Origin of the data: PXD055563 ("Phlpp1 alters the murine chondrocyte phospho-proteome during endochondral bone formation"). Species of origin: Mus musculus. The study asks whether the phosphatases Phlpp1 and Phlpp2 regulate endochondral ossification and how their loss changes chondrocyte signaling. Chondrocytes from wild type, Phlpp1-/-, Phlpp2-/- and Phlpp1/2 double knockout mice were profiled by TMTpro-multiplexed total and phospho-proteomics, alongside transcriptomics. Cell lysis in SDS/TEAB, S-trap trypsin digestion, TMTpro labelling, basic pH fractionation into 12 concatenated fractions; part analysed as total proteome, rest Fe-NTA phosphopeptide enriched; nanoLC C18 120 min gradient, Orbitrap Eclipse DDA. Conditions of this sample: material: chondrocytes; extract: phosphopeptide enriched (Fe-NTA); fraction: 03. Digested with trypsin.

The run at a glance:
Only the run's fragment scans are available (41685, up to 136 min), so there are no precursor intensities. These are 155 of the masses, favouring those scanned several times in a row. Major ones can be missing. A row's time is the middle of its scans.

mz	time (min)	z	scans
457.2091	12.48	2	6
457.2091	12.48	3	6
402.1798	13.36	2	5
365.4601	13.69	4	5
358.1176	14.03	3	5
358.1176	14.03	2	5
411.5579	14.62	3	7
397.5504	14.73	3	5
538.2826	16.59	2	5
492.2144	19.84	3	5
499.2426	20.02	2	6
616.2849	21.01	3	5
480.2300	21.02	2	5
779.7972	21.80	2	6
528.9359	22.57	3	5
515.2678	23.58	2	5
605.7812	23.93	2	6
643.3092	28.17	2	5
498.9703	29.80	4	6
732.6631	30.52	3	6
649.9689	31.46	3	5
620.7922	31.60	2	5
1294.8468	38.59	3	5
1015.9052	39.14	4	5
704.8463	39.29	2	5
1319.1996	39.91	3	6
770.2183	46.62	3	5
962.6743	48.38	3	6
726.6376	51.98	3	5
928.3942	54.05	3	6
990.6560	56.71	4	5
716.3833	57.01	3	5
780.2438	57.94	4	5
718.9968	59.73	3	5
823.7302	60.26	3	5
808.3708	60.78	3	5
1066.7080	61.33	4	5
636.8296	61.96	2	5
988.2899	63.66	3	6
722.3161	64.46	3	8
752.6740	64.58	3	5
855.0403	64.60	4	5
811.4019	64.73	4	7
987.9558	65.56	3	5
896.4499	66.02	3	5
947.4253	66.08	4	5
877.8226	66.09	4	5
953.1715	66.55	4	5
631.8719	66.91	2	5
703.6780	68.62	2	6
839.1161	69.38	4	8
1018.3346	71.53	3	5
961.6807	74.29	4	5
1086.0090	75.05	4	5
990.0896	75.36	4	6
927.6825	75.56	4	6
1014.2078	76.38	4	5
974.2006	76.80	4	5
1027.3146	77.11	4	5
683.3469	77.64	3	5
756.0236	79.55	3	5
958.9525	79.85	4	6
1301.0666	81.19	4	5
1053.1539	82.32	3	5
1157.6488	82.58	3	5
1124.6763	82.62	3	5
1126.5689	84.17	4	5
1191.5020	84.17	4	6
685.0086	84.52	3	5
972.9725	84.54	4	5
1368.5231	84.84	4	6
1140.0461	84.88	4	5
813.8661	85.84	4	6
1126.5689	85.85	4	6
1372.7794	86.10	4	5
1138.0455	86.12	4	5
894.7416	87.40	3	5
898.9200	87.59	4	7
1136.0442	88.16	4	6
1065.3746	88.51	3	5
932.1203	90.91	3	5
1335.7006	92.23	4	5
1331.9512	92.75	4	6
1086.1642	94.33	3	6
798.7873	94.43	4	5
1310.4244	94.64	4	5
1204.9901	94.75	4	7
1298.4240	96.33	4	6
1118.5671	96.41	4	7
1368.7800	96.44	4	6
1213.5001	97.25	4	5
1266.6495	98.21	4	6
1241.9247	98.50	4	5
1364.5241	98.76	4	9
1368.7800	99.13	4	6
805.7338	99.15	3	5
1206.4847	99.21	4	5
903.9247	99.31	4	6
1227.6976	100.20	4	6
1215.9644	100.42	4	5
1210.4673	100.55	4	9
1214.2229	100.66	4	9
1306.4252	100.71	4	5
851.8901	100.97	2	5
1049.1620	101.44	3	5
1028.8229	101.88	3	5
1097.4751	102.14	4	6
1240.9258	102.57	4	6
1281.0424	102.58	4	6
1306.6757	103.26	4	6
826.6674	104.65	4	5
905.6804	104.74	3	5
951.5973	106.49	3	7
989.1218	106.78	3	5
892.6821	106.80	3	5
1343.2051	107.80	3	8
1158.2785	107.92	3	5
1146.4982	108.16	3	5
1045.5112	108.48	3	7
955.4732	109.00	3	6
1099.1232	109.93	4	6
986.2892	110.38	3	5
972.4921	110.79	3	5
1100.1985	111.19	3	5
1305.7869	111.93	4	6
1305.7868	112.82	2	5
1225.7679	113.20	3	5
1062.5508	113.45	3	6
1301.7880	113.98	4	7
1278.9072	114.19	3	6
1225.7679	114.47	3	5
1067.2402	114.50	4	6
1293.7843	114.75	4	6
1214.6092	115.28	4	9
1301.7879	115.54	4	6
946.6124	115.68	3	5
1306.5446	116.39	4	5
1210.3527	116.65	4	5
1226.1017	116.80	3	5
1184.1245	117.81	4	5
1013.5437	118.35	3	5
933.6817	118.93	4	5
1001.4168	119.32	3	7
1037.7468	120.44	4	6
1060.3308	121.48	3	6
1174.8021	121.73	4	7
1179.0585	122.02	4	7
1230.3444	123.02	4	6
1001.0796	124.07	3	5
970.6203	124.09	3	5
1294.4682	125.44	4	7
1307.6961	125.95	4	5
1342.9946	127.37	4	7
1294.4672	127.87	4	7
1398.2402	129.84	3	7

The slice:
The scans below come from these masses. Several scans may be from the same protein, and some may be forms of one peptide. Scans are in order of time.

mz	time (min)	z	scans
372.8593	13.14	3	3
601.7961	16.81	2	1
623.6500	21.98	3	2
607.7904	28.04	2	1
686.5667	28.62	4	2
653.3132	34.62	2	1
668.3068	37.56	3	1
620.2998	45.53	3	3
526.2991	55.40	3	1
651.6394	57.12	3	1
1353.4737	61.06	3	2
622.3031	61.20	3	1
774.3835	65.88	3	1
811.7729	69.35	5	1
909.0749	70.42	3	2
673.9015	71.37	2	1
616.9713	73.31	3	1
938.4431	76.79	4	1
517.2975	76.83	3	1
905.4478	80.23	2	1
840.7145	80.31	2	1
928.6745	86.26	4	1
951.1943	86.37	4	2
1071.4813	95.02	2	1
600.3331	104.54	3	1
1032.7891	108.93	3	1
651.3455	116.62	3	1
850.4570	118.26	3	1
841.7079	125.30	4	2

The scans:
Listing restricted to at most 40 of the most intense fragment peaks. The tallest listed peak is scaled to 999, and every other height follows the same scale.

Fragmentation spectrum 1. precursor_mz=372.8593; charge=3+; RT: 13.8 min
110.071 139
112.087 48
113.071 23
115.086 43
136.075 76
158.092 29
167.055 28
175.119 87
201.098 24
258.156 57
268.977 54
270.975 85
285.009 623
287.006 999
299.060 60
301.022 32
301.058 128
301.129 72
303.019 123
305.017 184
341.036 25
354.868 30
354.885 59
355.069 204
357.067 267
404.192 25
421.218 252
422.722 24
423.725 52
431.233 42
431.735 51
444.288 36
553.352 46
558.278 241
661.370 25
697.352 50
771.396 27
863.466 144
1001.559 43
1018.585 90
Interpreted peaks: none
Candidate: unassigned

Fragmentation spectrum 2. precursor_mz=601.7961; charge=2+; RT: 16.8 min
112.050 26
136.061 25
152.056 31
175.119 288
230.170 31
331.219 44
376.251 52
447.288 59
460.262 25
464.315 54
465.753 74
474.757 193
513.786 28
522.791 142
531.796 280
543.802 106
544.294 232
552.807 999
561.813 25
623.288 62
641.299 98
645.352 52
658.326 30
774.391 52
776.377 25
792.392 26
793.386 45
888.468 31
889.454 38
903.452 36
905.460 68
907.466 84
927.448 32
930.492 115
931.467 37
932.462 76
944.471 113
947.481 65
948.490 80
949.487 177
Interpreted peaks:
- y1 +R, 175.119
- y2 +R, 331.219
- y3 +E, 460.262
- b1 +(tmtpro)-A, 376.251
- b2 +A, 447.288
- y5-H3PO4, 658.326
- b4-H3PO4, 645.352
- b5-H3PO4, 774.391
- b6-H3PO4, 930.492
- b6-H3PO4++, 465.753
- parent-H3PO4++, 552.807
Candidate: (tmtpro)-AAS(ph)EERR, probability 70%; else other, probability 30%

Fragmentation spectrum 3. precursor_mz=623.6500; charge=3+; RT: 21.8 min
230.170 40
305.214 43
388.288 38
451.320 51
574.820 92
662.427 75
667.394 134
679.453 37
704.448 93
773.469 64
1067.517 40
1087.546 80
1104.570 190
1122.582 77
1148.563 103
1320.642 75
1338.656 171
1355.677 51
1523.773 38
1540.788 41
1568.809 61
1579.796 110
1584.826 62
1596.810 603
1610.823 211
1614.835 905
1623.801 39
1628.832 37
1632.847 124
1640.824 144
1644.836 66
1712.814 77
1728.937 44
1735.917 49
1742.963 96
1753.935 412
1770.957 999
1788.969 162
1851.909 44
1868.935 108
Interpreted peaks:
- y1 +K(tmtpro), 451.320
- y3 +SE, 667.394
- b3 +(tmtpro)-RSR, 704.448
- y7-H3PO4, 1067.517
- b4-H2O, 773.469
- b7-H3PO4, 1104.570
- b9-H3PO4, 1320.642
- parent, 1868.935
- cleaved tag, 305.214
Candidate: (tmtpro)-RSRSES(ph)DSEK(tmtpro), probability 55%; else (tmtpro)-RSRS(ph)ESDSEK(tmtpro), probability 35%; else other, probability 10%
Too few site-determining ions to place the modification firmly.

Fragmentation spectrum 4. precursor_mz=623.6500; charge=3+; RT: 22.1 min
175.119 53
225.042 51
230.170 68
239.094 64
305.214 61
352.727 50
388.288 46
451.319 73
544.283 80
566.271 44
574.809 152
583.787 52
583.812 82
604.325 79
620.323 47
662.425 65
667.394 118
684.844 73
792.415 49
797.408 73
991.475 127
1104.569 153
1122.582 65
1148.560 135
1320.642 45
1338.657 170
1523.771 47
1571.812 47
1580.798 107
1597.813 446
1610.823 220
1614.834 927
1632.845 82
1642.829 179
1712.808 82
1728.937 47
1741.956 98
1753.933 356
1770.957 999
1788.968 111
Interpreted peaks:
- y1 +K(tmtpro), 451.319
- y3 +SE, 667.394
- b3++ +(tmtpro)-RSR, 352.727
- b7-H3PO4, 1104.569
- b9-H3PO4, 1320.642
- cleaved tag, 305.214
Candidate: (tmtpro)-RSRSES(ph)DSEK(tmtpro), probability 60%; else (tmtpro)-RSRS(ph)ESDSEK(tmtpro), probability 20%; else (tmtpro)-RSRSESDS(ph)EK(tmtpro), probability 5%
Too few site-determining ions to place the modification firmly.

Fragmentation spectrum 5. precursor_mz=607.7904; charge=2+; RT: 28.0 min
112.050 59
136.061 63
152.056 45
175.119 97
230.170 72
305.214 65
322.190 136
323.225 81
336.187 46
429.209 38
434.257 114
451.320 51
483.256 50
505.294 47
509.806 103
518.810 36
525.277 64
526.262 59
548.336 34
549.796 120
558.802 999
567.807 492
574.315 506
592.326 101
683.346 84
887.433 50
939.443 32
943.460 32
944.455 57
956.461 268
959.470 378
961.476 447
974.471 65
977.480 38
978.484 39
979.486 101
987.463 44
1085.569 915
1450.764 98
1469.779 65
Interpreted peaks:
- y1 +R, 175.119
- b1 +(tmtpro)-E, 434.257
- b2 +A, 505.294
- y4-NH3, 429.209
- y5-H2O, 525.277
- y5-NH3, 526.262
- y7-H3PO4, 683.346
- b3-H3PO4, 574.315
- parent-H3PO4++, 558.802
- cleaved tag, 305.214
Candidate: (tmtpro)-EAS(ph)PPSSR, probability 80%; else other, probability 20%

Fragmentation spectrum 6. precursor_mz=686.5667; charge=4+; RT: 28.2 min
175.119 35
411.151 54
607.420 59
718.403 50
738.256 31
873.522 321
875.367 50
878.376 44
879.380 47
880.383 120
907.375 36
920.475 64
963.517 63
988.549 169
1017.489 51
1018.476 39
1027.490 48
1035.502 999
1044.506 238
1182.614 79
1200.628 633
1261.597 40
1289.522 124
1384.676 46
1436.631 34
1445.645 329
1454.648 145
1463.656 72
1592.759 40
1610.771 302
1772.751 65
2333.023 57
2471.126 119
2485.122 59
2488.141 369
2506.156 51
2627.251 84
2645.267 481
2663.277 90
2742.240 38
Interpreted peaks:
- y1 +R, 175.119
- y2 +K(tmtpro), 607.420
- y4 +HE, 873.522
- y5 +D, 988.549
- y7 +PD, 1200.628
- b5, 920.475
- b6 +D, 1035.502
- b8 +PE, 1261.597
- y7-H2O, 1182.614
- y9-H3PO4, 1384.676
- y11-H3PO4, 1610.771
- b6-H2O, 1017.489
- b6-NH3, 1018.476
- b10-H3PO4, 1445.645
- b13-H3PO4, 1772.751
Candidate: (tmtpro)-RSNEEDPES(ph)DPDDHEK(tmtpro)R, probability 99%

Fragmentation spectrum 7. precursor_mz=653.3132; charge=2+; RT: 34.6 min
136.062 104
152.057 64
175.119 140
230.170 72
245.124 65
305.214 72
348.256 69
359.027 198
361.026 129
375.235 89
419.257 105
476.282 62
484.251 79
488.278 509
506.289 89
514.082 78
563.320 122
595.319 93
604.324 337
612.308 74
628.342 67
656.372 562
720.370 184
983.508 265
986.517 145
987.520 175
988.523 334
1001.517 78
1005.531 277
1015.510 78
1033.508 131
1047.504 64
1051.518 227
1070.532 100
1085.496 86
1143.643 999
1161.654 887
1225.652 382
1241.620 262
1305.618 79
Interpreted peaks:
- y1 +R, 175.119
- y3 +IS, 375.235
- y4 +T, 476.282
- y6 +PM(ox), 720.370
- b1 +(tmtpro)-N, 419.257
- y2-NH3, 245.124
- y6-CH4SO, 656.372
- b2-H3PO4, 488.278
- parent-H3PO4++, 604.324
- parent, 1305.618
- cleaved tag, 305.214
Candidate: (tmtpro)-NS(ph)PM(ox)TISR, probability 99%

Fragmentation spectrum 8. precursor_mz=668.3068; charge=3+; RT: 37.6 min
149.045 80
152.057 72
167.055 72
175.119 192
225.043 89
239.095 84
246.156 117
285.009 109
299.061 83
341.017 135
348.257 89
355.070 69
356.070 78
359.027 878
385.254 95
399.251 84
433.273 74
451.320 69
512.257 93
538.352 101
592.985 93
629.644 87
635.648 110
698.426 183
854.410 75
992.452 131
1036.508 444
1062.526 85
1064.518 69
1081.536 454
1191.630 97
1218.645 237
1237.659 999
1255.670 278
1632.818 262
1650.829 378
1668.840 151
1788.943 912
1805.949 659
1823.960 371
Interpreted peaks:
- y1 +R, 175.119
- y2 +A, 246.156
- y4 +HE, 512.257
- y8, 854.410
- b4-H3PO4, 698.426
- b5-H3PO4++, 399.251
- parent-H3PO4+++, 635.648
Candidate: (tmtpro)-RPAS(ph)VSS(ph)AAAEHEAR, probability 55%; else (tmtpro)-RPAS(ph)VS(ph)SAAAEHEAR, probability 25%; else (tmtpro)-RPASVS(ph)S(ph)AAAEHEAR, probability 5%
Too few site-determining ions to place the modification firmly.

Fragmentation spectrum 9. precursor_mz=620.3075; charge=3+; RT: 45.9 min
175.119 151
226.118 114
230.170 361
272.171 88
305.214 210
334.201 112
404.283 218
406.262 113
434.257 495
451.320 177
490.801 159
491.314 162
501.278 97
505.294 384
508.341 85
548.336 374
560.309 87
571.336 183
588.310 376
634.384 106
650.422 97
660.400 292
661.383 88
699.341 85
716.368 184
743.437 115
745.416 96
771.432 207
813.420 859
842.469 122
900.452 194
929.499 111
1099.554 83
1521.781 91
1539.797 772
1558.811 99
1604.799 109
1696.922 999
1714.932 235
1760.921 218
Interpreted peaks:
- y1 +R, 175.119
- y2 +P, 272.171
- y5 +AAS, 501.278
- y6 +S, 588.310
- y7 +Q, 716.368
- y8 +P, 813.420
- y9 +S, 900.452
- y11 +QA, 1099.554
- b1 +(tmtpro)-V, 404.283
- b2 +S, 491.314
- y7-NH3, 699.341
- b4-H3PO4, 661.383
- cleaved tag, 305.214
Candidate: (tmtpro)-VSTS(ph)QASPQSAASPR as its M+1 isotope, probability 65%; else (tmtpro)-VST(ph)SQASPQSAASPR as its M+1 isotope, probability 30%
Too few site-determining ions to place the modification firmly.

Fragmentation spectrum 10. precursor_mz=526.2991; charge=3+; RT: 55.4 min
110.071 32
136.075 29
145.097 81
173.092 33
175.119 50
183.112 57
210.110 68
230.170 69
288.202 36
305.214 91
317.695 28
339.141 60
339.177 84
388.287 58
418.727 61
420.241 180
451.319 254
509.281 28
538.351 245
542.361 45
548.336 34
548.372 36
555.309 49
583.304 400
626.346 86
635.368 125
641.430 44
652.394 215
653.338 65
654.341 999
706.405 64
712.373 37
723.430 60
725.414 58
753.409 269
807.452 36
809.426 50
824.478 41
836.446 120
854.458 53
Interpreted peaks:
- y1 +K(tmtpro), 451.319
- y2 +S, 538.351
- y4 +GG, 652.394
- y6 +SD, 854.458
- b4, 723.430
- y4-NH3, 635.368
- y4-H2O++, 317.695
- y6-H2O, 836.446
- y6-H2O++, 418.727
- a3, 548.372
- cleaved tag, 305.214
Candidate: (tmtpro)-ALSFSDGGSK(tmtpro), probability 90%

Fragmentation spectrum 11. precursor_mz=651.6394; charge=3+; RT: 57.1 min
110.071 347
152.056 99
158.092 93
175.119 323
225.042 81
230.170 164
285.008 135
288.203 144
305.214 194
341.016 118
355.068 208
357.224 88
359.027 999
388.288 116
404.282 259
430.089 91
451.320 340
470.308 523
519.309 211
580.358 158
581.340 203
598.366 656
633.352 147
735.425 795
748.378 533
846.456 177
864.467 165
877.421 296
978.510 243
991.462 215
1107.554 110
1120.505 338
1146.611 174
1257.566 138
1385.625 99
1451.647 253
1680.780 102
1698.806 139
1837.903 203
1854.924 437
Interpreted peaks:
- y1 +R, 175.119
- y2 +L, 288.203
- b1 +(tmtpro)-V, 404.282
- b2 +D, 519.309
- b3 +N, 633.352
- b4 +D, 748.378
- b5 +E, 877.421
- b6 +N, 991.462
- b7 +E, 1120.505
- b8 +H, 1257.566
- b9 +Q, 1385.625
- y1-NH3, 158.092
- y3-H3PO4, 357.224
- y4-H3PO4, 470.308
- y5-H3PO4, 598.366
- y6-H3PO4, 735.425
- y7-H3PO4, 864.467
- y8-H3PO4, 978.510
- y9-H3PO4, 1107.554
- y12-H3PO4, 1451.647
- imm. H, 110.071
- cleaved tag, 305.214
Candidate: (tmtpro)-VDNDENEHQLS(ph)LR, probability 99%

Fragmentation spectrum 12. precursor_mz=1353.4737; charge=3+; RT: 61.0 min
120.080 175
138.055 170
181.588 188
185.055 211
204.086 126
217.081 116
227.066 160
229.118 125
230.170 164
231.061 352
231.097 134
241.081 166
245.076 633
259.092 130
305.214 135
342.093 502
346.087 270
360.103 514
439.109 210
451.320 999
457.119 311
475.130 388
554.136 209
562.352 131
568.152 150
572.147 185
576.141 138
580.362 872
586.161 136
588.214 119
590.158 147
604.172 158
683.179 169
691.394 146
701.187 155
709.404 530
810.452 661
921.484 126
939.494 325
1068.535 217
Interpreted peaks:
- y1 +K(tmtpro), 451.320
- y2 +E, 580.362
- y3 +E, 709.404
- y4 +T, 810.452
- y5 +E, 939.494
- y6 +E, 1068.535
- b2 +LD, 229.118
- b5 +EDD, 588.214
- y2-H2O, 562.352
- y3-H2O, 691.394
- y5-H2O, 921.484
- int(DE-CO), 217.081
- int(DE-H2O), 227.066
- int(DD), 231.061
- int(ET), 231.097
- int(EE-H2O), 241.081
- int(DE), 245.076
- int(EE), 259.092
- int(DED-H2O), 342.093
- int(DDD), 346.087
- int(DED), 360.103
- int(DEDD), 475.130
- imm. F, 120.080
- cleaved tag, 305.214
Candidate: LDEDDEDDDEDDEDDEDDDDDDFDEEETEEK(tmtpro), probability 90%

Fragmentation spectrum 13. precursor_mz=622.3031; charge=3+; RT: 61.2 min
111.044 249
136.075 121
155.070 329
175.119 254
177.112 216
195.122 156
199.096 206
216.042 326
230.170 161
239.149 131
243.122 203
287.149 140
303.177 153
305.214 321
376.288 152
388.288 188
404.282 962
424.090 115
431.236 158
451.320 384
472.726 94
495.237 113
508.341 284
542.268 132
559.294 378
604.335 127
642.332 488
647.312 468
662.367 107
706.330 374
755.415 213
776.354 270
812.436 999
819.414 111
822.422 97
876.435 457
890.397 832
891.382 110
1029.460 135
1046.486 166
Interpreted peaks:
- y1 +R, 175.119
- y2 +Q, 303.177
- y3 +Q, 431.236
- y4 +Q, 559.294
- y5 +M(ox), 706.330
- y6 +L, 819.414
- y7 +G, 876.435
- b1 +(tmtpro)-V, 404.282
- b2 +Y(ph), 647.312
- b3 +E, 776.354
- b4 +N, 890.397
- b6 +VG, 1046.486
- y4-NH3, 542.268
- y5-CH4SO, 642.332
- y6-CH4SO, 755.415
- y7-CH4SO, 812.436
- b6-NH3, 1029.460
- a1, 376.288
- imm. Y, 136.075
- imm. Y(ph), 216.042
- cleaved tag, 305.214
Candidate: (tmtpro)-VY(ph)ENVGLM(ox)QQQR, probability 99%

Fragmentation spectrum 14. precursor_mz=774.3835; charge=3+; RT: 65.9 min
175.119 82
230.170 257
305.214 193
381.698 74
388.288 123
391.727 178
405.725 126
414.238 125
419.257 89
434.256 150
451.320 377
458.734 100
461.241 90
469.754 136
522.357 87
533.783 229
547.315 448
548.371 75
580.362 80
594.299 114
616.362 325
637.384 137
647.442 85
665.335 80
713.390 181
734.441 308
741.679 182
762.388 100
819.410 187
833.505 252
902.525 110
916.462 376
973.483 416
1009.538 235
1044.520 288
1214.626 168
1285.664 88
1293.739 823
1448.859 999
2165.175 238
Interpreted peaks:
- y1 +R, 175.119
- y6, 594.299
- y7 +A, 665.335
- y8 +P, 762.388
- y8++, 381.698
- y9 +G, 819.410
- y10 +P, 916.462
- y10++, 458.734
- y11 +G, 973.483
- y12 +A, 1044.520
- y14 +GL, 1214.626
- y15 +A, 1285.664
- b1 +(tmtpro)-N, 419.257
- b2 +Q, 547.315
- b4-H3PO4, 713.390
- b7-H3PO4, 1009.538
- cleaved tag, 305.214
Candidate: (tmtpro)-NQPS(ph)PQAGLAGPGPAGYGAAR, probability 99%

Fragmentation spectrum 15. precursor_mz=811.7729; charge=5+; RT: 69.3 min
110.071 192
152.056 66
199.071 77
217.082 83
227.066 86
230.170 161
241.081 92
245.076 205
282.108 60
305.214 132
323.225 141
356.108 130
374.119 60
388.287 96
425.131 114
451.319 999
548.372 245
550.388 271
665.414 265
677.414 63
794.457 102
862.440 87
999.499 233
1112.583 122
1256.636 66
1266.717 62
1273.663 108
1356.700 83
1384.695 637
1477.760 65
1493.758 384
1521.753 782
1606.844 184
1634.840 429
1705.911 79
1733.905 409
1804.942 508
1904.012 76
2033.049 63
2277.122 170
Interpreted peaks:
- y1 +K(tmtpro), 451.319
- y2 +V, 550.388
- y3 +D, 665.414
- y4 +E, 794.457
- b6, 862.440
- b7 +H, 999.499
- b8 +I, 1112.583
- b10 +SG, 1256.636
- b11 +Q, 1384.695
- b12 +H, 1521.753
- b13 +L, 1634.840
- b14 +V, 1733.905
- b15 +A, 1804.942
- b16 +V, 1904.012
- b17 +E, 2033.049
- b19 +ED, 2277.122
- a11, 1356.700
- a12, 1493.758
- a13, 1606.844
- a14, 1705.911
- int(ED-CO), 217.082
- int(ED-H2O), 227.066
- int(ED), 245.076
- int(EED-H2O), 356.108
- int(EED), 374.119
- imm. H, 110.071
- cleaved tag, 305.214
Candidate: (tmtpro)-C(cam)GSGPVHISGQHLVAVEEDAES(ph)EDEDEEDVK(tmtpro), probability 99%

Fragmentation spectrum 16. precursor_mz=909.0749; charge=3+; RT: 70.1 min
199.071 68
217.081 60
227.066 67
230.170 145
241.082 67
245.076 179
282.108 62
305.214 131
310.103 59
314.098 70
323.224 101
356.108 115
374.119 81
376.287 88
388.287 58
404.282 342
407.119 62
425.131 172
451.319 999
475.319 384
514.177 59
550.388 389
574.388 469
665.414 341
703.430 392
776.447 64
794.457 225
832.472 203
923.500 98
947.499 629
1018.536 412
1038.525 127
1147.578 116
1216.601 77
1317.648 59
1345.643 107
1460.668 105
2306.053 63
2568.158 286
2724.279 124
Relative to scan 15, the neutral mass is about 1329.63 Da lighter. The peaks in common include that scan's y1, y2, y3 and y4. Shifted by that mass: that scan's b14 to 404.282 (b1 here), b15 to 475.319 (b2 here), b16 to 574.388 (b3 here), b17 to 703.430 (b4 here), b19 to 947.499 (b6 here).
Interpreted peaks:
- y1 +K(tmtpro), 451.319
- y2 +V, 550.388
- y3 +D, 665.414
- y4 +E, 794.457
- y5 +E, 923.500
- y6 +D, 1038.525
- b1 +(tmtpro)-V, 404.282
- b2 +A, 475.319
- b3 +V, 574.388
- b4 +E, 703.430
- b5 +E, 832.472
- b6 +D, 947.499
- b7 +A, 1018.536
- b8 +E, 1147.578
- y4-H2O, 776.447
- b9-H3PO4, 1216.601
- b10-H3PO4, 1345.643
- b11-H3PO4, 1460.668
- a1, 376.287
- int(ED-CO), 217.081
- int(ED-H2O), 227.066
- int(ED), 245.076
- int(EED-H2O), 356.108
- int(EED), 374.119
- cleaved tag, 305.214
Candidate: (tmtpro)-VAVEEDAES(ph)EDEDEEDVK(tmtpro), probability 99%

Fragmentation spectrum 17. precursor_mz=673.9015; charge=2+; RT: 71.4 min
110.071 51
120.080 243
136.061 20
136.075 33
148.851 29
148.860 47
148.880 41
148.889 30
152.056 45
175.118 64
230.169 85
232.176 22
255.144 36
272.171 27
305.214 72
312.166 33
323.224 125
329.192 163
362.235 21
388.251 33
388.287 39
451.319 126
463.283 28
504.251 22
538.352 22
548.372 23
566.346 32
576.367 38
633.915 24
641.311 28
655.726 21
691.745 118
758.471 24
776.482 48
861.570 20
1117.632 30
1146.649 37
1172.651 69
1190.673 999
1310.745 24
Interpreted peaks:
- y1 +R, 175.118
- y2 +P, 272.171
- y3 +G, 329.192
- b1 +(tmtpro)-G, 362.235
- b2 +T, 463.283
- b3 +I, 576.367
- b5 +VT, 776.482
- y2-NH3, 255.144
- y3-NH3, 312.166
- b5-H2O, 758.471
- a3, 548.372
- cleaved tag, 305.214
Candidate: (tmtpro)-GTIVTIEGPR, probability 99%

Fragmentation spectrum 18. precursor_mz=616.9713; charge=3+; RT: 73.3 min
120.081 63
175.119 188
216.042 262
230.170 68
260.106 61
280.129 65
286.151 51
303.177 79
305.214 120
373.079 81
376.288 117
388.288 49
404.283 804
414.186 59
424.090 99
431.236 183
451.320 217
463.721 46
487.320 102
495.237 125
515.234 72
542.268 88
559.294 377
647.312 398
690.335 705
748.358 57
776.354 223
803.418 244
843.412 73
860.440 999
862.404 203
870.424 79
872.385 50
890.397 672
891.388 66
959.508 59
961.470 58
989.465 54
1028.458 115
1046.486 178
Relative to scan 13, this peptide measures about 16.00 Da lighter. Recurring here: scan 13's b2, b3, b4, b6, y1, y2, y3 and y4. Moved by the same mass: that scan's y5 to 690.335, y6 to 803.418, y7 to 860.440.
Interpreted peaks:
- y1 +R, 175.119
- y2 +Q, 303.177
- y3 +Q, 431.236
- y4 +Q, 559.294
- y5 +M, 690.335
- y6 +L, 803.418
- y7 +G, 860.440
- y8 +V, 959.508
- b1 +(tmtpro)-V, 404.283
- b2 +Y(ph), 647.312
- b3 +E, 776.354
- b4 +N, 890.397
- b5 +V, 989.465
- b6 +G, 1046.486
- y2-NH3, 286.151
- y4-NH3, 542.268
- y7-NH3, 843.412
- b4-H2O, 872.385
- a1, 376.288
- a3, 748.358
- a4, 862.404
- a5, 961.470
- int(MQ), 260.106
- int(Y(ph)E), 373.079
- imm. Y(ph), 216.042
- cleaved tag, 305.214
Candidate: (tmtpro)-VY(ph)ENVGLMQQQR, probability 99%

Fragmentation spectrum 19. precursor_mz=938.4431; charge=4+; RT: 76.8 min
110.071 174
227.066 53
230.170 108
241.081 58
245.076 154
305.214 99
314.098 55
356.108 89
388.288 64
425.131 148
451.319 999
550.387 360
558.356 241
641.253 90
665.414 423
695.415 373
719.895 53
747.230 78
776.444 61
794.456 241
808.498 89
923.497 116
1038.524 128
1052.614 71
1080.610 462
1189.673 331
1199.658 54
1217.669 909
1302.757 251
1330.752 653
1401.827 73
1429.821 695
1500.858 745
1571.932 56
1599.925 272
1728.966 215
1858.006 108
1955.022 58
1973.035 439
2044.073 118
Compared with scan 15, this peptide measures about 304.08 Da lighter. Recurring here: scan 15's y1, y2, y3 and y4. Shifted by that mass: scan 15's b6 to 558.356 (b3 here), b7 to 695.415 (b4 here), b8 to 808.498 (b5 here), b11 to 1080.610 (b8 here), b12 to 1217.669 (b9 here).
Interpreted peaks:
- y1 +K(tmtpro), 451.319
- y2 +V, 550.387
- y3 +D, 665.414
- y4 +E, 794.456
- y5 +E, 923.497
- y6 +D, 1038.524
- b3 +(tmtpro)-GPV, 558.356
- b4 +H, 695.415
- b5 +I, 808.498
- b8 +SGQ, 1080.610
- b9 +H, 1217.669
- b10 +L, 1330.752
- b11 +V, 1429.821
- b12 +A, 1500.858
- b13 +V, 1599.925
- b14 +E, 1728.966
- b15 +E, 1858.006
- b16 +D, 1973.035
- b17 +A, 2044.073
- y4-H2O, 776.444
- b9-H2O, 1199.658
- b16-H2O, 1955.022
- a8, 1052.614
- a9, 1189.673
- a10, 1302.757
- a11, 1401.827
- a13, 1571.932
- int(ED-H2O), 227.066
- int(ED), 245.076
- imm. H, 110.071
- cleaved tag, 305.214
Candidate: (tmtpro)-GPVHISGQHLVAVEEDAES(ph)EDEDEEDVK(tmtpro), probability 99%

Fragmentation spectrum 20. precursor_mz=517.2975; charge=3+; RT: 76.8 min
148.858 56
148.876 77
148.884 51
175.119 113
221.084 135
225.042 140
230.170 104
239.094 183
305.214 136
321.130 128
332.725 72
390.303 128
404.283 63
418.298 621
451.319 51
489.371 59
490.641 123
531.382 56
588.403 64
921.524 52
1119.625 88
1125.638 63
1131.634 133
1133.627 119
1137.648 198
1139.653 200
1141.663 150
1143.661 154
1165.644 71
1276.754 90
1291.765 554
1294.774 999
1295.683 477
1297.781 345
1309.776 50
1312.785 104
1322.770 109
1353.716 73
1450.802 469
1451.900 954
Interpreted peaks:
- y1 +R, 175.119
- y3++ +GK(tmtpro), 332.725
- b1 +(tmtpro)-L, 418.298
- b2 +L, 531.382
- b3 +G, 588.403
- y6-H3PO4, 921.524
- a1, 390.303
- cleaved tag, 305.214
Candidate: (tmtpro)-LLGMS(ph)GK(tmtpro)R, probability 70%; else other, probability 30%

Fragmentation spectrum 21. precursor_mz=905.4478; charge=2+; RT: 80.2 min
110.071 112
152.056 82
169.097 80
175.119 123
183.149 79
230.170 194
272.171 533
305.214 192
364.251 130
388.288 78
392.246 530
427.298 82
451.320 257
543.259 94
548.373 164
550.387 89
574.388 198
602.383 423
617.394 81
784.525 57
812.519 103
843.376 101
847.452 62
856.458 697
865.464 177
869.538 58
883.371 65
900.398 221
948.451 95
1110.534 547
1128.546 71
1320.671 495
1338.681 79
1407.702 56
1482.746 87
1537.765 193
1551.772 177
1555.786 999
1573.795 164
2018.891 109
Interpreted peaks:
- y1 +R, 175.119
- y2 +P, 272.171
- b1 +(tmtpro)-S, 392.246
- b3 +PL, 602.383
- b5 +PI, 812.519
- b6 +G, 869.538
- y8-H3PO4, 843.376
- y9-H3PO4, 900.398
- y11-H3PO4, 1110.534
- y13-H3PO4, 1320.671
- a1, 364.251
- a3, 574.388
- a5, 784.525
- parent-H3PO4++, 856.458
- cleaved tag, 305.214
Candidate: (tmtpro)-SPLPIGPSSC(cam)AS(ph)PR, probability 75%; else (tmtpro)-SPLPIGPS(ph)SC(cam)ASPR, probability 5%; else (tmtpro)-SPLPIGPSS(ph)C(cam)ASPR, probability 5%
Too few site-determining ions to place the modification firmly.

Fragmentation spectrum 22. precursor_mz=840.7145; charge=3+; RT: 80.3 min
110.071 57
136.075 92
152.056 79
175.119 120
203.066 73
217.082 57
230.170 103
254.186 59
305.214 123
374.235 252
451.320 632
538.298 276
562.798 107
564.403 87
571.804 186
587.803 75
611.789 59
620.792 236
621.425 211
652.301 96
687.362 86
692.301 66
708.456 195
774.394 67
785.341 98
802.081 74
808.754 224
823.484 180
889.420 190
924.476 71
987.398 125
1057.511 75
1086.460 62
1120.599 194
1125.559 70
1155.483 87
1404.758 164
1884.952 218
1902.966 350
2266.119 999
Interpreted peaks:
- y1 +K(tmtpro), 451.320
- y2 +L, 564.403
- y3 +G, 621.425
- y4 +S, 708.456
- y5 +D, 823.484
- b4, 785.341
- b6 +SD, 987.398
- b7 +V, 1086.460
- b3-H2O, 652.301
- b4-H3PO4, 687.362
- b5-H3PO4, 774.394
- b6-H3PO4, 889.420
- b8-H3PO4, 1155.483
- cleaved tag, 305.214
Candidate: (tmtpro)-S(ph)PTDSDVS(ph)LDSEDSGLK(tmtpro), probability 95%

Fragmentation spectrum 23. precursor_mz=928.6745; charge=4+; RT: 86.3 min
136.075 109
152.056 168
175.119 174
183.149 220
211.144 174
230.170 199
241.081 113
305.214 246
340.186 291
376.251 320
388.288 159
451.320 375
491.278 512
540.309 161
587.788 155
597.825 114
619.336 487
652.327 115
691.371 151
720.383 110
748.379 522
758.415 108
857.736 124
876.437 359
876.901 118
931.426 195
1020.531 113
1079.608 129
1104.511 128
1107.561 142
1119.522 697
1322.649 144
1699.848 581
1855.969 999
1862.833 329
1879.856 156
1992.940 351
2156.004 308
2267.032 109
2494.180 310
Interpreted peaks:
- y1 +R, 175.119
- y7, 1079.608
- y7++, 540.309
- y8++ +D, 597.825
- b1 +(tmtpro)-A, 376.251
- b2 +D, 491.278
- b3 +Q, 619.336
- b4 +E, 748.379
- b5 +Q, 876.437
- b7 +QD, 1119.522
- y14-H3PO4, 1879.856
- y15-H3PO4, 1992.940
- y16-H3PO4, 2156.004
- a4, 720.383
- int(PL-CO), 183.149
- int(PL), 211.144
- int(PLE), 340.186
- imm. Y, 136.075
- cleaved tag, 305.214
Candidate: (tmtpro)-ADQEQQDPLEYLQS(ph)DEEDDEK(tmtpro)SGAQR, probability 85%; else other, probability 15%

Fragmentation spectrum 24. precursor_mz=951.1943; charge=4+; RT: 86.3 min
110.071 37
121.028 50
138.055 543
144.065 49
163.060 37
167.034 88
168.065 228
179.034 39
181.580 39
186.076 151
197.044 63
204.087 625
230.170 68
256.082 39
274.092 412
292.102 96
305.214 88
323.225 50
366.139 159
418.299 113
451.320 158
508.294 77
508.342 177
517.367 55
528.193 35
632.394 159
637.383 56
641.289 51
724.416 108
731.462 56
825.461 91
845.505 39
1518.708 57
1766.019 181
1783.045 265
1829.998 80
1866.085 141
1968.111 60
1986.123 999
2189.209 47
Interpreted peaks:
- y1 +K(tmtpro), 451.320
- y2 +G, 508.342
- y3 +E, 637.383
- y4 +S, 724.416
- y5 +T, 825.461
- b1 +(tmtpro)-I, 418.299
- b2 +V, 517.367
- b3 +D, 632.394
- b4 +V, 731.462
- b5 +N, 845.505
- oxonium HexNAc fragment, 138.055
- oxonium HexNAc fragment, 144.065
- oxonium HexNAc-2H2O, 168.065
- oxonium HexNAc-H2O, 186.076
- oxonium HexNAc, 204.087
- oxonium NeuAc-H2O, 274.092
- oxonium NeuAc, 292.102
- oxonium HexHexNAc, 366.139
- oxonium Hex2HexNAc, 528.193
- Y0, 1783.045
- Y1, 1986.123
- Y2, 2189.209
- cleaved tag, 305.214
Candidate: (tmtpro)-IVDVNLTSEGK(tmtpro) plus an N-glycan near 2019 Da; its composition is open, probability 90%

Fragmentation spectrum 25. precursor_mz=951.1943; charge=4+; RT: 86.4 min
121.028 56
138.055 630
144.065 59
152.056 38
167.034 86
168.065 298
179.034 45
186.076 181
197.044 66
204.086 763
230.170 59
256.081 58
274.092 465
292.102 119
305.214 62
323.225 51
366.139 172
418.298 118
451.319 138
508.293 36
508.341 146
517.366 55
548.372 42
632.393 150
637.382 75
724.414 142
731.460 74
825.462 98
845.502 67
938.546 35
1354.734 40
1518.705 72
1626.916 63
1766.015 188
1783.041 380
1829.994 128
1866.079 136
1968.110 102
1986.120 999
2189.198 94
Interpreted peaks:
- y1 +K(tmtpro), 451.319
- y2 +G, 508.341
- y3 +E, 637.382
- y4 +S, 724.414
- y5 +T, 825.462
- y6 +L, 938.546
- b1 +(tmtpro)-I, 418.298
- b2 +V, 517.366
- b3 +D, 632.393
- b4 +V, 731.460
- b5 +N, 845.502
- oxonium HexNAc fragment, 138.055
- oxonium HexNAc fragment, 144.065
- oxonium HexNAc-2H2O, 168.065
- oxonium HexNAc-H2O, 186.076
- oxonium HexNAc, 204.086
- oxonium NeuAc-H2O, 274.092
- oxonium NeuAc, 292.102
- oxonium HexHexNAc, 366.139
- Y0, 1783.041
- Y1, 1986.120
- Y2, 2189.198
- cleaved tag, 305.214
Candidate: (tmtpro)-IVDVNLTSEGK(tmtpro) plus an N-glycan near 2019 Da; its composition is open, probability 90%

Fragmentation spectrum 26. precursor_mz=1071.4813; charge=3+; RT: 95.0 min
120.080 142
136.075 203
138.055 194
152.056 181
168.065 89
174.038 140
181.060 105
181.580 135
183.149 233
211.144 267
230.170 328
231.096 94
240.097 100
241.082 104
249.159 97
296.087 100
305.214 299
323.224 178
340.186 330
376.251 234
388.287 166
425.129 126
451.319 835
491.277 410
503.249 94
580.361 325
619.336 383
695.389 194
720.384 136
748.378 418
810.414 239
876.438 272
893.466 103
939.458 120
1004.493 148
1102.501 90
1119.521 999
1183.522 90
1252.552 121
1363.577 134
Against scan 23, this peptide measures about 499.25 Da lighter. Shared peaks include that scan's b1, b2, b3, b4, b5 and b7. Moved by the same mass: that scan's y7 to 580.361 (y2 here).
Interpreted peaks:
- y1 +K(tmtpro), 451.319
- y2 +E, 580.361
- y3 +D, 695.389
- y4 +D, 810.414
- y5 +E, 939.458
- y7 +DE, 1183.522
- b1 +(tmtpro)-A, 376.251
- b2 +D, 491.277
- b3 +Q, 619.336
- b4 +E, 748.378
- b5 +Q, 876.438
- b6 +Q, 1004.493
- b7 +D, 1119.521
- y8-H3PO4, 1252.552
- b7-NH3, 1102.501
- a4, 720.384
- int(PL-CO), 183.149
- int(PL), 211.144
- int(PLE), 340.186
- int(PLEY), 503.249
- imm. Y, 136.075
- cleaved tag, 305.214
Candidate: (tmtpro)-ADQEQQDPLEYLQS(ph)DEEDDEK(tmtpro), probability 98%

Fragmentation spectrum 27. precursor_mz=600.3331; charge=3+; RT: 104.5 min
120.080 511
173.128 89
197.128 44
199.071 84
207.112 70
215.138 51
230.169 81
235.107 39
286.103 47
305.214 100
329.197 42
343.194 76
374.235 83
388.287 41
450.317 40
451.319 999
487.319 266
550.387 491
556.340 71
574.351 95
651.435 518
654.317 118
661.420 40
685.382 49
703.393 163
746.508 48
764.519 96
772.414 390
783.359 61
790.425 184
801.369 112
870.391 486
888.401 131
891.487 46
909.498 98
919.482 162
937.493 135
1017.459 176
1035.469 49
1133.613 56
Interpreted peaks:
- y1 +K(tmtpro), 451.319
- y2 +V, 550.387
- y3 +T, 651.435
- y4 +L, 764.519
- b4, 801.369
- b5 +S, 888.401
- b6 +F, 1035.469
- y4-H2O, 746.508
- b2-H3PO4, 487.319
- b3-H3PO4, 574.351
- b3-H2O, 654.317
- b4-H3PO4, 703.393
- b4-H2O, 783.359
- b5-H3PO4, 790.425
- b5-H2O, 870.391
- b6-H3PO4, 937.493
- b6-H2O, 1017.459
- int(LT-H2O), 197.128
- int(SF-CO), 207.112
- int(LT), 215.138
- int(SF), 235.107
- imm. F, 120.080
- cleaved tag, 305.214
Candidate: (tmtpro)-S(ph)ISESFLTVK(tmtpro), probability 98%

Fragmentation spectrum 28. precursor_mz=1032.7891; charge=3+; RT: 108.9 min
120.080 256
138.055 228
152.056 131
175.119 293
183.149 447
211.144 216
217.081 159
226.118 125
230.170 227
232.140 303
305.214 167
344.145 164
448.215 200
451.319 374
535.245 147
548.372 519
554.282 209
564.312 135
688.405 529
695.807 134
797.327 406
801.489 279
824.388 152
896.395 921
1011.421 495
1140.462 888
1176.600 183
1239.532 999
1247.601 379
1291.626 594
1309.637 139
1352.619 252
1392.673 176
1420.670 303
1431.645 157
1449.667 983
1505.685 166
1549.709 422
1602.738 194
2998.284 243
Interpreted peaks:
- y1 +R, 175.119
- y2 +G, 232.140
- y4 +SE, 448.215
- y5 +S, 535.245
- y7 +MM, 797.327
- y8 +V, 896.395
- y9 +D, 1011.421
- y10 +E, 1140.462
- y11 +V, 1239.532
- y12 +I, 1352.619
- y13 +P, 1449.667
- y13-H2O, 1431.645
- b4-H3PO4, 688.405
- b5-H3PO4, 801.489
- b8-H3PO4, 1176.600
- b9-H3PO4, 1291.626
- b10-H3PO4, 1420.670
- b11-H3PO4, 1549.709
- int(PI-CO), 183.149
- int(PI), 211.144
- int(SE), 217.081
- int(VED), 344.145
- int(PIVED), 554.282
- cleaved tag, 305.214
Candidate: (tmtpro)-RGTS(ph)LMEDDEEPIVEDVMMSSEGR, probability 80%; else (tmtpro)-RGT(ph)SLMEDDEEPIVEDVMMSSEGR, probability 20%
Too few site-determining ions to place the modification firmly.

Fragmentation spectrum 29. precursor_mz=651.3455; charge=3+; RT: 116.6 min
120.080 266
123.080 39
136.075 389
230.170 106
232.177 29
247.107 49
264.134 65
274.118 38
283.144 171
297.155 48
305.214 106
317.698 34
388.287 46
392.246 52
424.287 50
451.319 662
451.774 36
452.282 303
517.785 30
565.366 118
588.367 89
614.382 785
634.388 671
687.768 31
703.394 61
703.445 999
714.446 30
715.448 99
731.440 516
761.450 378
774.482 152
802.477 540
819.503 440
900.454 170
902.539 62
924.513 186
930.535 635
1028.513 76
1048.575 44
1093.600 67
Interpreted peaks:
- y1 +K(tmtpro), 451.319
- y2 +Y, 614.382
- y3 +F, 761.450
- y4 +Y, 924.513
- b1 +(tmtpro)-F, 452.282
- b2 +L, 565.366
- b5 +S(ph)PA, 900.454
- b6 +Q, 1028.513
- b3-H3PO4, 634.388
- b4-H3PO4, 731.440
- b5-H3PO4, 802.477
- b6-H3PO4, 930.535
- b7-H3PO4, 1093.600
- a1, 424.287
- int(PAQ), 297.155
- imm. F, 120.080
- imm. Y, 136.075
- cleaved tag, 305.214
Candidate: (tmtpro)-FLS(ph)PAQYFYK(tmtpro), probability 99%

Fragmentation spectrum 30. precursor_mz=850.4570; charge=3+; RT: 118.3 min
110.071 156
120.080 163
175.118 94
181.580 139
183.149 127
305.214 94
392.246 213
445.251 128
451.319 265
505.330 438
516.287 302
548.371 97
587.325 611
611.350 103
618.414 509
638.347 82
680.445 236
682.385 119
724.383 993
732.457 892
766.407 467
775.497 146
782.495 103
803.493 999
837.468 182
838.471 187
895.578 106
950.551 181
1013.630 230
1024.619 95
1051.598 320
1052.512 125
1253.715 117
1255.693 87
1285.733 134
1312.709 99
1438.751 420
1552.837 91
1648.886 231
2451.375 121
Interpreted peaks:
- y1 +R, 175.118
- y5, 445.251
- y6 +A, 516.287
- y7 +A, 587.325
- y8 +H, 724.383
- y9 +L, 837.468
- y10 +L, 950.551
- y11 +T, 1051.598
- y13 +GF, 1255.693
- y14 +G, 1312.709
- b1 +(tmtpro)-S, 392.246
- b2 +L, 505.330
- b3 +L, 618.414
- b4 +N, 732.457
- b5 +A, 803.493
- b7 +PL, 1013.630
- y16-H3PO4, 1438.751
- y18-H3PO4, 1648.886
- b11-H3PO4, 1253.715
- a5, 775.497
- imm. H, 110.071
- imm. F, 120.080
- cleaved tag, 305.214
- y9 isotope, 838.471
Candidate: (tmtpro)-SLLNAPLGS(ph)GGFTLLHAAAAAGR, probability 99%

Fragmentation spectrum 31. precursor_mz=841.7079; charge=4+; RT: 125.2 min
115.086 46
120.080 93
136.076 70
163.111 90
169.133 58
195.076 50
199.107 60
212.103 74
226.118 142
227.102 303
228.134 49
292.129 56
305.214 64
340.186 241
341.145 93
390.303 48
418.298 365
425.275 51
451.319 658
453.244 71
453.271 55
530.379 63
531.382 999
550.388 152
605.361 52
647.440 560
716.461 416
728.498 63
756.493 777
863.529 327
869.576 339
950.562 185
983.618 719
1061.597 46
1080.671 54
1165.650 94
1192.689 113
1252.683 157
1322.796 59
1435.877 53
Interpreted peaks:
- y1 +K(tmtpro), 451.319
- y2 +V, 550.388
- y3 +P, 647.440
- b1 +(tmtpro)-I, 418.298
- b2 +L, 531.382
- b4 +PQ, 756.493
- b5 +I, 869.576
- b6 +N, 983.618
- b7 +P, 1080.671
- b9 +EL, 1322.796
- b10 +L, 1435.877
- y4-H3PO4, 716.461
- y5-H3PO4, 863.529
- y6-H3PO4, 950.562
- y8-H3PO4, 1165.650
- y9-H3PO4, 1252.683
- b8-NH3, 1192.689
- a1, 390.303
- a4, 728.498
- int(PE-CO), 199.107
- int(NP), 212.103
- int(PQ), 226.118
- int(PE), 227.102
- int(IN), 228.134
- int(YQ), 292.129
- int(PEL), 340.186
- int(NPE), 341.145
- int(PQIN), 453.244
- int(PELL), 453.271
- imm. F, 120.080
- imm. Y, 136.076
- cleaved tag, 305.214
Candidate: (tmtpro)-ILPQINPELLYQTSVSSQSFS(ph)PVK(tmtpro), probability 99%

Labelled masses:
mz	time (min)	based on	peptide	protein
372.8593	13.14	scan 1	unassigned	-
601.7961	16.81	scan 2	(tmtpro)-AAS(ph)EERR (uncertain)	Synj1, if the peptide is right
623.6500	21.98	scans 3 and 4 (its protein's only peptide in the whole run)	(tmtpro)-RSRSES(ph)DSEK(tmtpro) (site uncertain)	Msl2 (rests on one peptide)
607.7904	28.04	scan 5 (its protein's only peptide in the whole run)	(tmtpro)-EAS(ph)PPSSR (uncertain)	Cttnbp2, if the peptide is right (rests on one peptide)
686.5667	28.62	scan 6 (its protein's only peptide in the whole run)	(tmtpro)-RSNEEDPES(ph)DPDDHEK(tmtpro)R	Gcfc2 (rests on one peptide)
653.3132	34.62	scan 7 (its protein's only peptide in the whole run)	(tmtpro)-NS(ph)PM(ox)TISR	Terf2 (rests on one peptide)
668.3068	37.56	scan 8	(tmtpro)-RPAS(ph)VSS(ph)AAAEHEAR (site uncertain)	Irf2bp2
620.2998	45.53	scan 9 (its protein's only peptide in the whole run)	(tmtpro)-VSTS(ph)QASPQSAASPR as its M+1 isotope (site uncertain)	Rb1cc1 (rests on one peptide)
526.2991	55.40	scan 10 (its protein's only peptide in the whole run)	(tmtpro)-ALSFSDGGSK(tmtpro)	Lzts1 (rests on one peptide)
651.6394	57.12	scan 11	(tmtpro)-VDNDENEHQLS(ph)LR	Npm1
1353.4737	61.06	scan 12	LDEDDEDDDEDDEDDEDDDDDDFDEEETEEK(tmtpro)	Npm1
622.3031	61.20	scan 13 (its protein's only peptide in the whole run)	(tmtpro)-VY(ph)ENVGLM(ox)QQQR	Ptpn11 (rests on one peptide)
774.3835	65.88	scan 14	(tmtpro)-NQPS(ph)PQAGLAGPGPAGYGAAR	Synj1
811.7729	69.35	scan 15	(tmtpro)-C(cam)GSGPVHISGQHLVAVEEDAES(ph)EDEDEEDVK(tmtpro)	Npm1
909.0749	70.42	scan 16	(tmtpro)-VAVEEDAES(ph)EDEDEEDVK(tmtpro)	Npm1
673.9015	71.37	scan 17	(tmtpro)-GTIVTIEGPR	Mtap
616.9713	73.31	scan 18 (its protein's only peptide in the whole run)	(tmtpro)-VY(ph)ENVGLMQQQR	Ptpn11 (rests on one peptide)
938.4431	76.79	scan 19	(tmtpro)-GPVHISGQHLVAVEEDAES(ph)EDEDEEDVK(tmtpro)	Npm1
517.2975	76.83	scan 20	(tmtpro)-LLGMS(ph)GK(tmtpro)R (uncertain)	Npm1, if the peptide is right
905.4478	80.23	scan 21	(tmtpro)-SPLPIGPSSC(cam)AS(ph)PR (site uncertain)	Synpo
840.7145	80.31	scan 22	(tmtpro)-S(ph)PTDSDVS(ph)LDSEDSGLK(tmtpro)	Synpo
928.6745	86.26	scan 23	(tmtpro)-ADQEQQDPLEYLQS(ph)DEEDDEK(tmtpro)SGAQR	Znf367
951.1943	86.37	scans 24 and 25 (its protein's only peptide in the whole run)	(tmtpro)-IVDVNLTSEGK(tmtpro), glycosylated (about 2019 Da of glycan, composition uncertain)	Tm9sf3 (rests on one peptide)
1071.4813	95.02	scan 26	(tmtpro)-ADQEQQDPLEYLQS(ph)DEEDDEK(tmtpro)	Znf367
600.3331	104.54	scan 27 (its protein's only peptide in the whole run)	(tmtpro)-S(ph)ISESFLTVK(tmtpro)	Ssh2 (rests on one peptide)
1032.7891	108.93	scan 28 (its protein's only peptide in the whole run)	(tmtpro)-RGTS(ph)LMEDDEEPIVEDVMMSSEGR (site uncertain)	Stag2 (rests on one peptide)
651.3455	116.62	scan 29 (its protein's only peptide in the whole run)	(tmtpro)-FLS(ph)PAQYFYK(tmtpro)	Mdm1 (rests on one peptide)
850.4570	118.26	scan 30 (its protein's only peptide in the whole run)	(tmtpro)-SLLNAPLGS(ph)GGFTLLHAAAAAGR	Ankzf1 (rests on one peptide)
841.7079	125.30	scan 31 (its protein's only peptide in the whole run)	(tmtpro)-ILPQINPELLYQTSVSSQSFS(ph)PVK(tmtpro)	Morc3 (rests on one peptide)

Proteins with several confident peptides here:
- Scans 11, 12, 15, 16 and 19: 5 peptides of Nucleophosmin (Npm1, Q61937). These scans cover residues 33-45, 104-134 and 158-188 of its 292 residues. Scan 20 may belong here too.
- Scans 21 and 22: 2 peptides of Synaptopodin (Synpo, E9Q3E2). These scans cover residues 1023-1036 and 1051-1067 of its 1100 residues.
- Scans 23 and 26: 2 peptides of Zinc finger protein 367 (Znf367, Q0VDT2). These scans cover residues 287-312 of its 340 residues.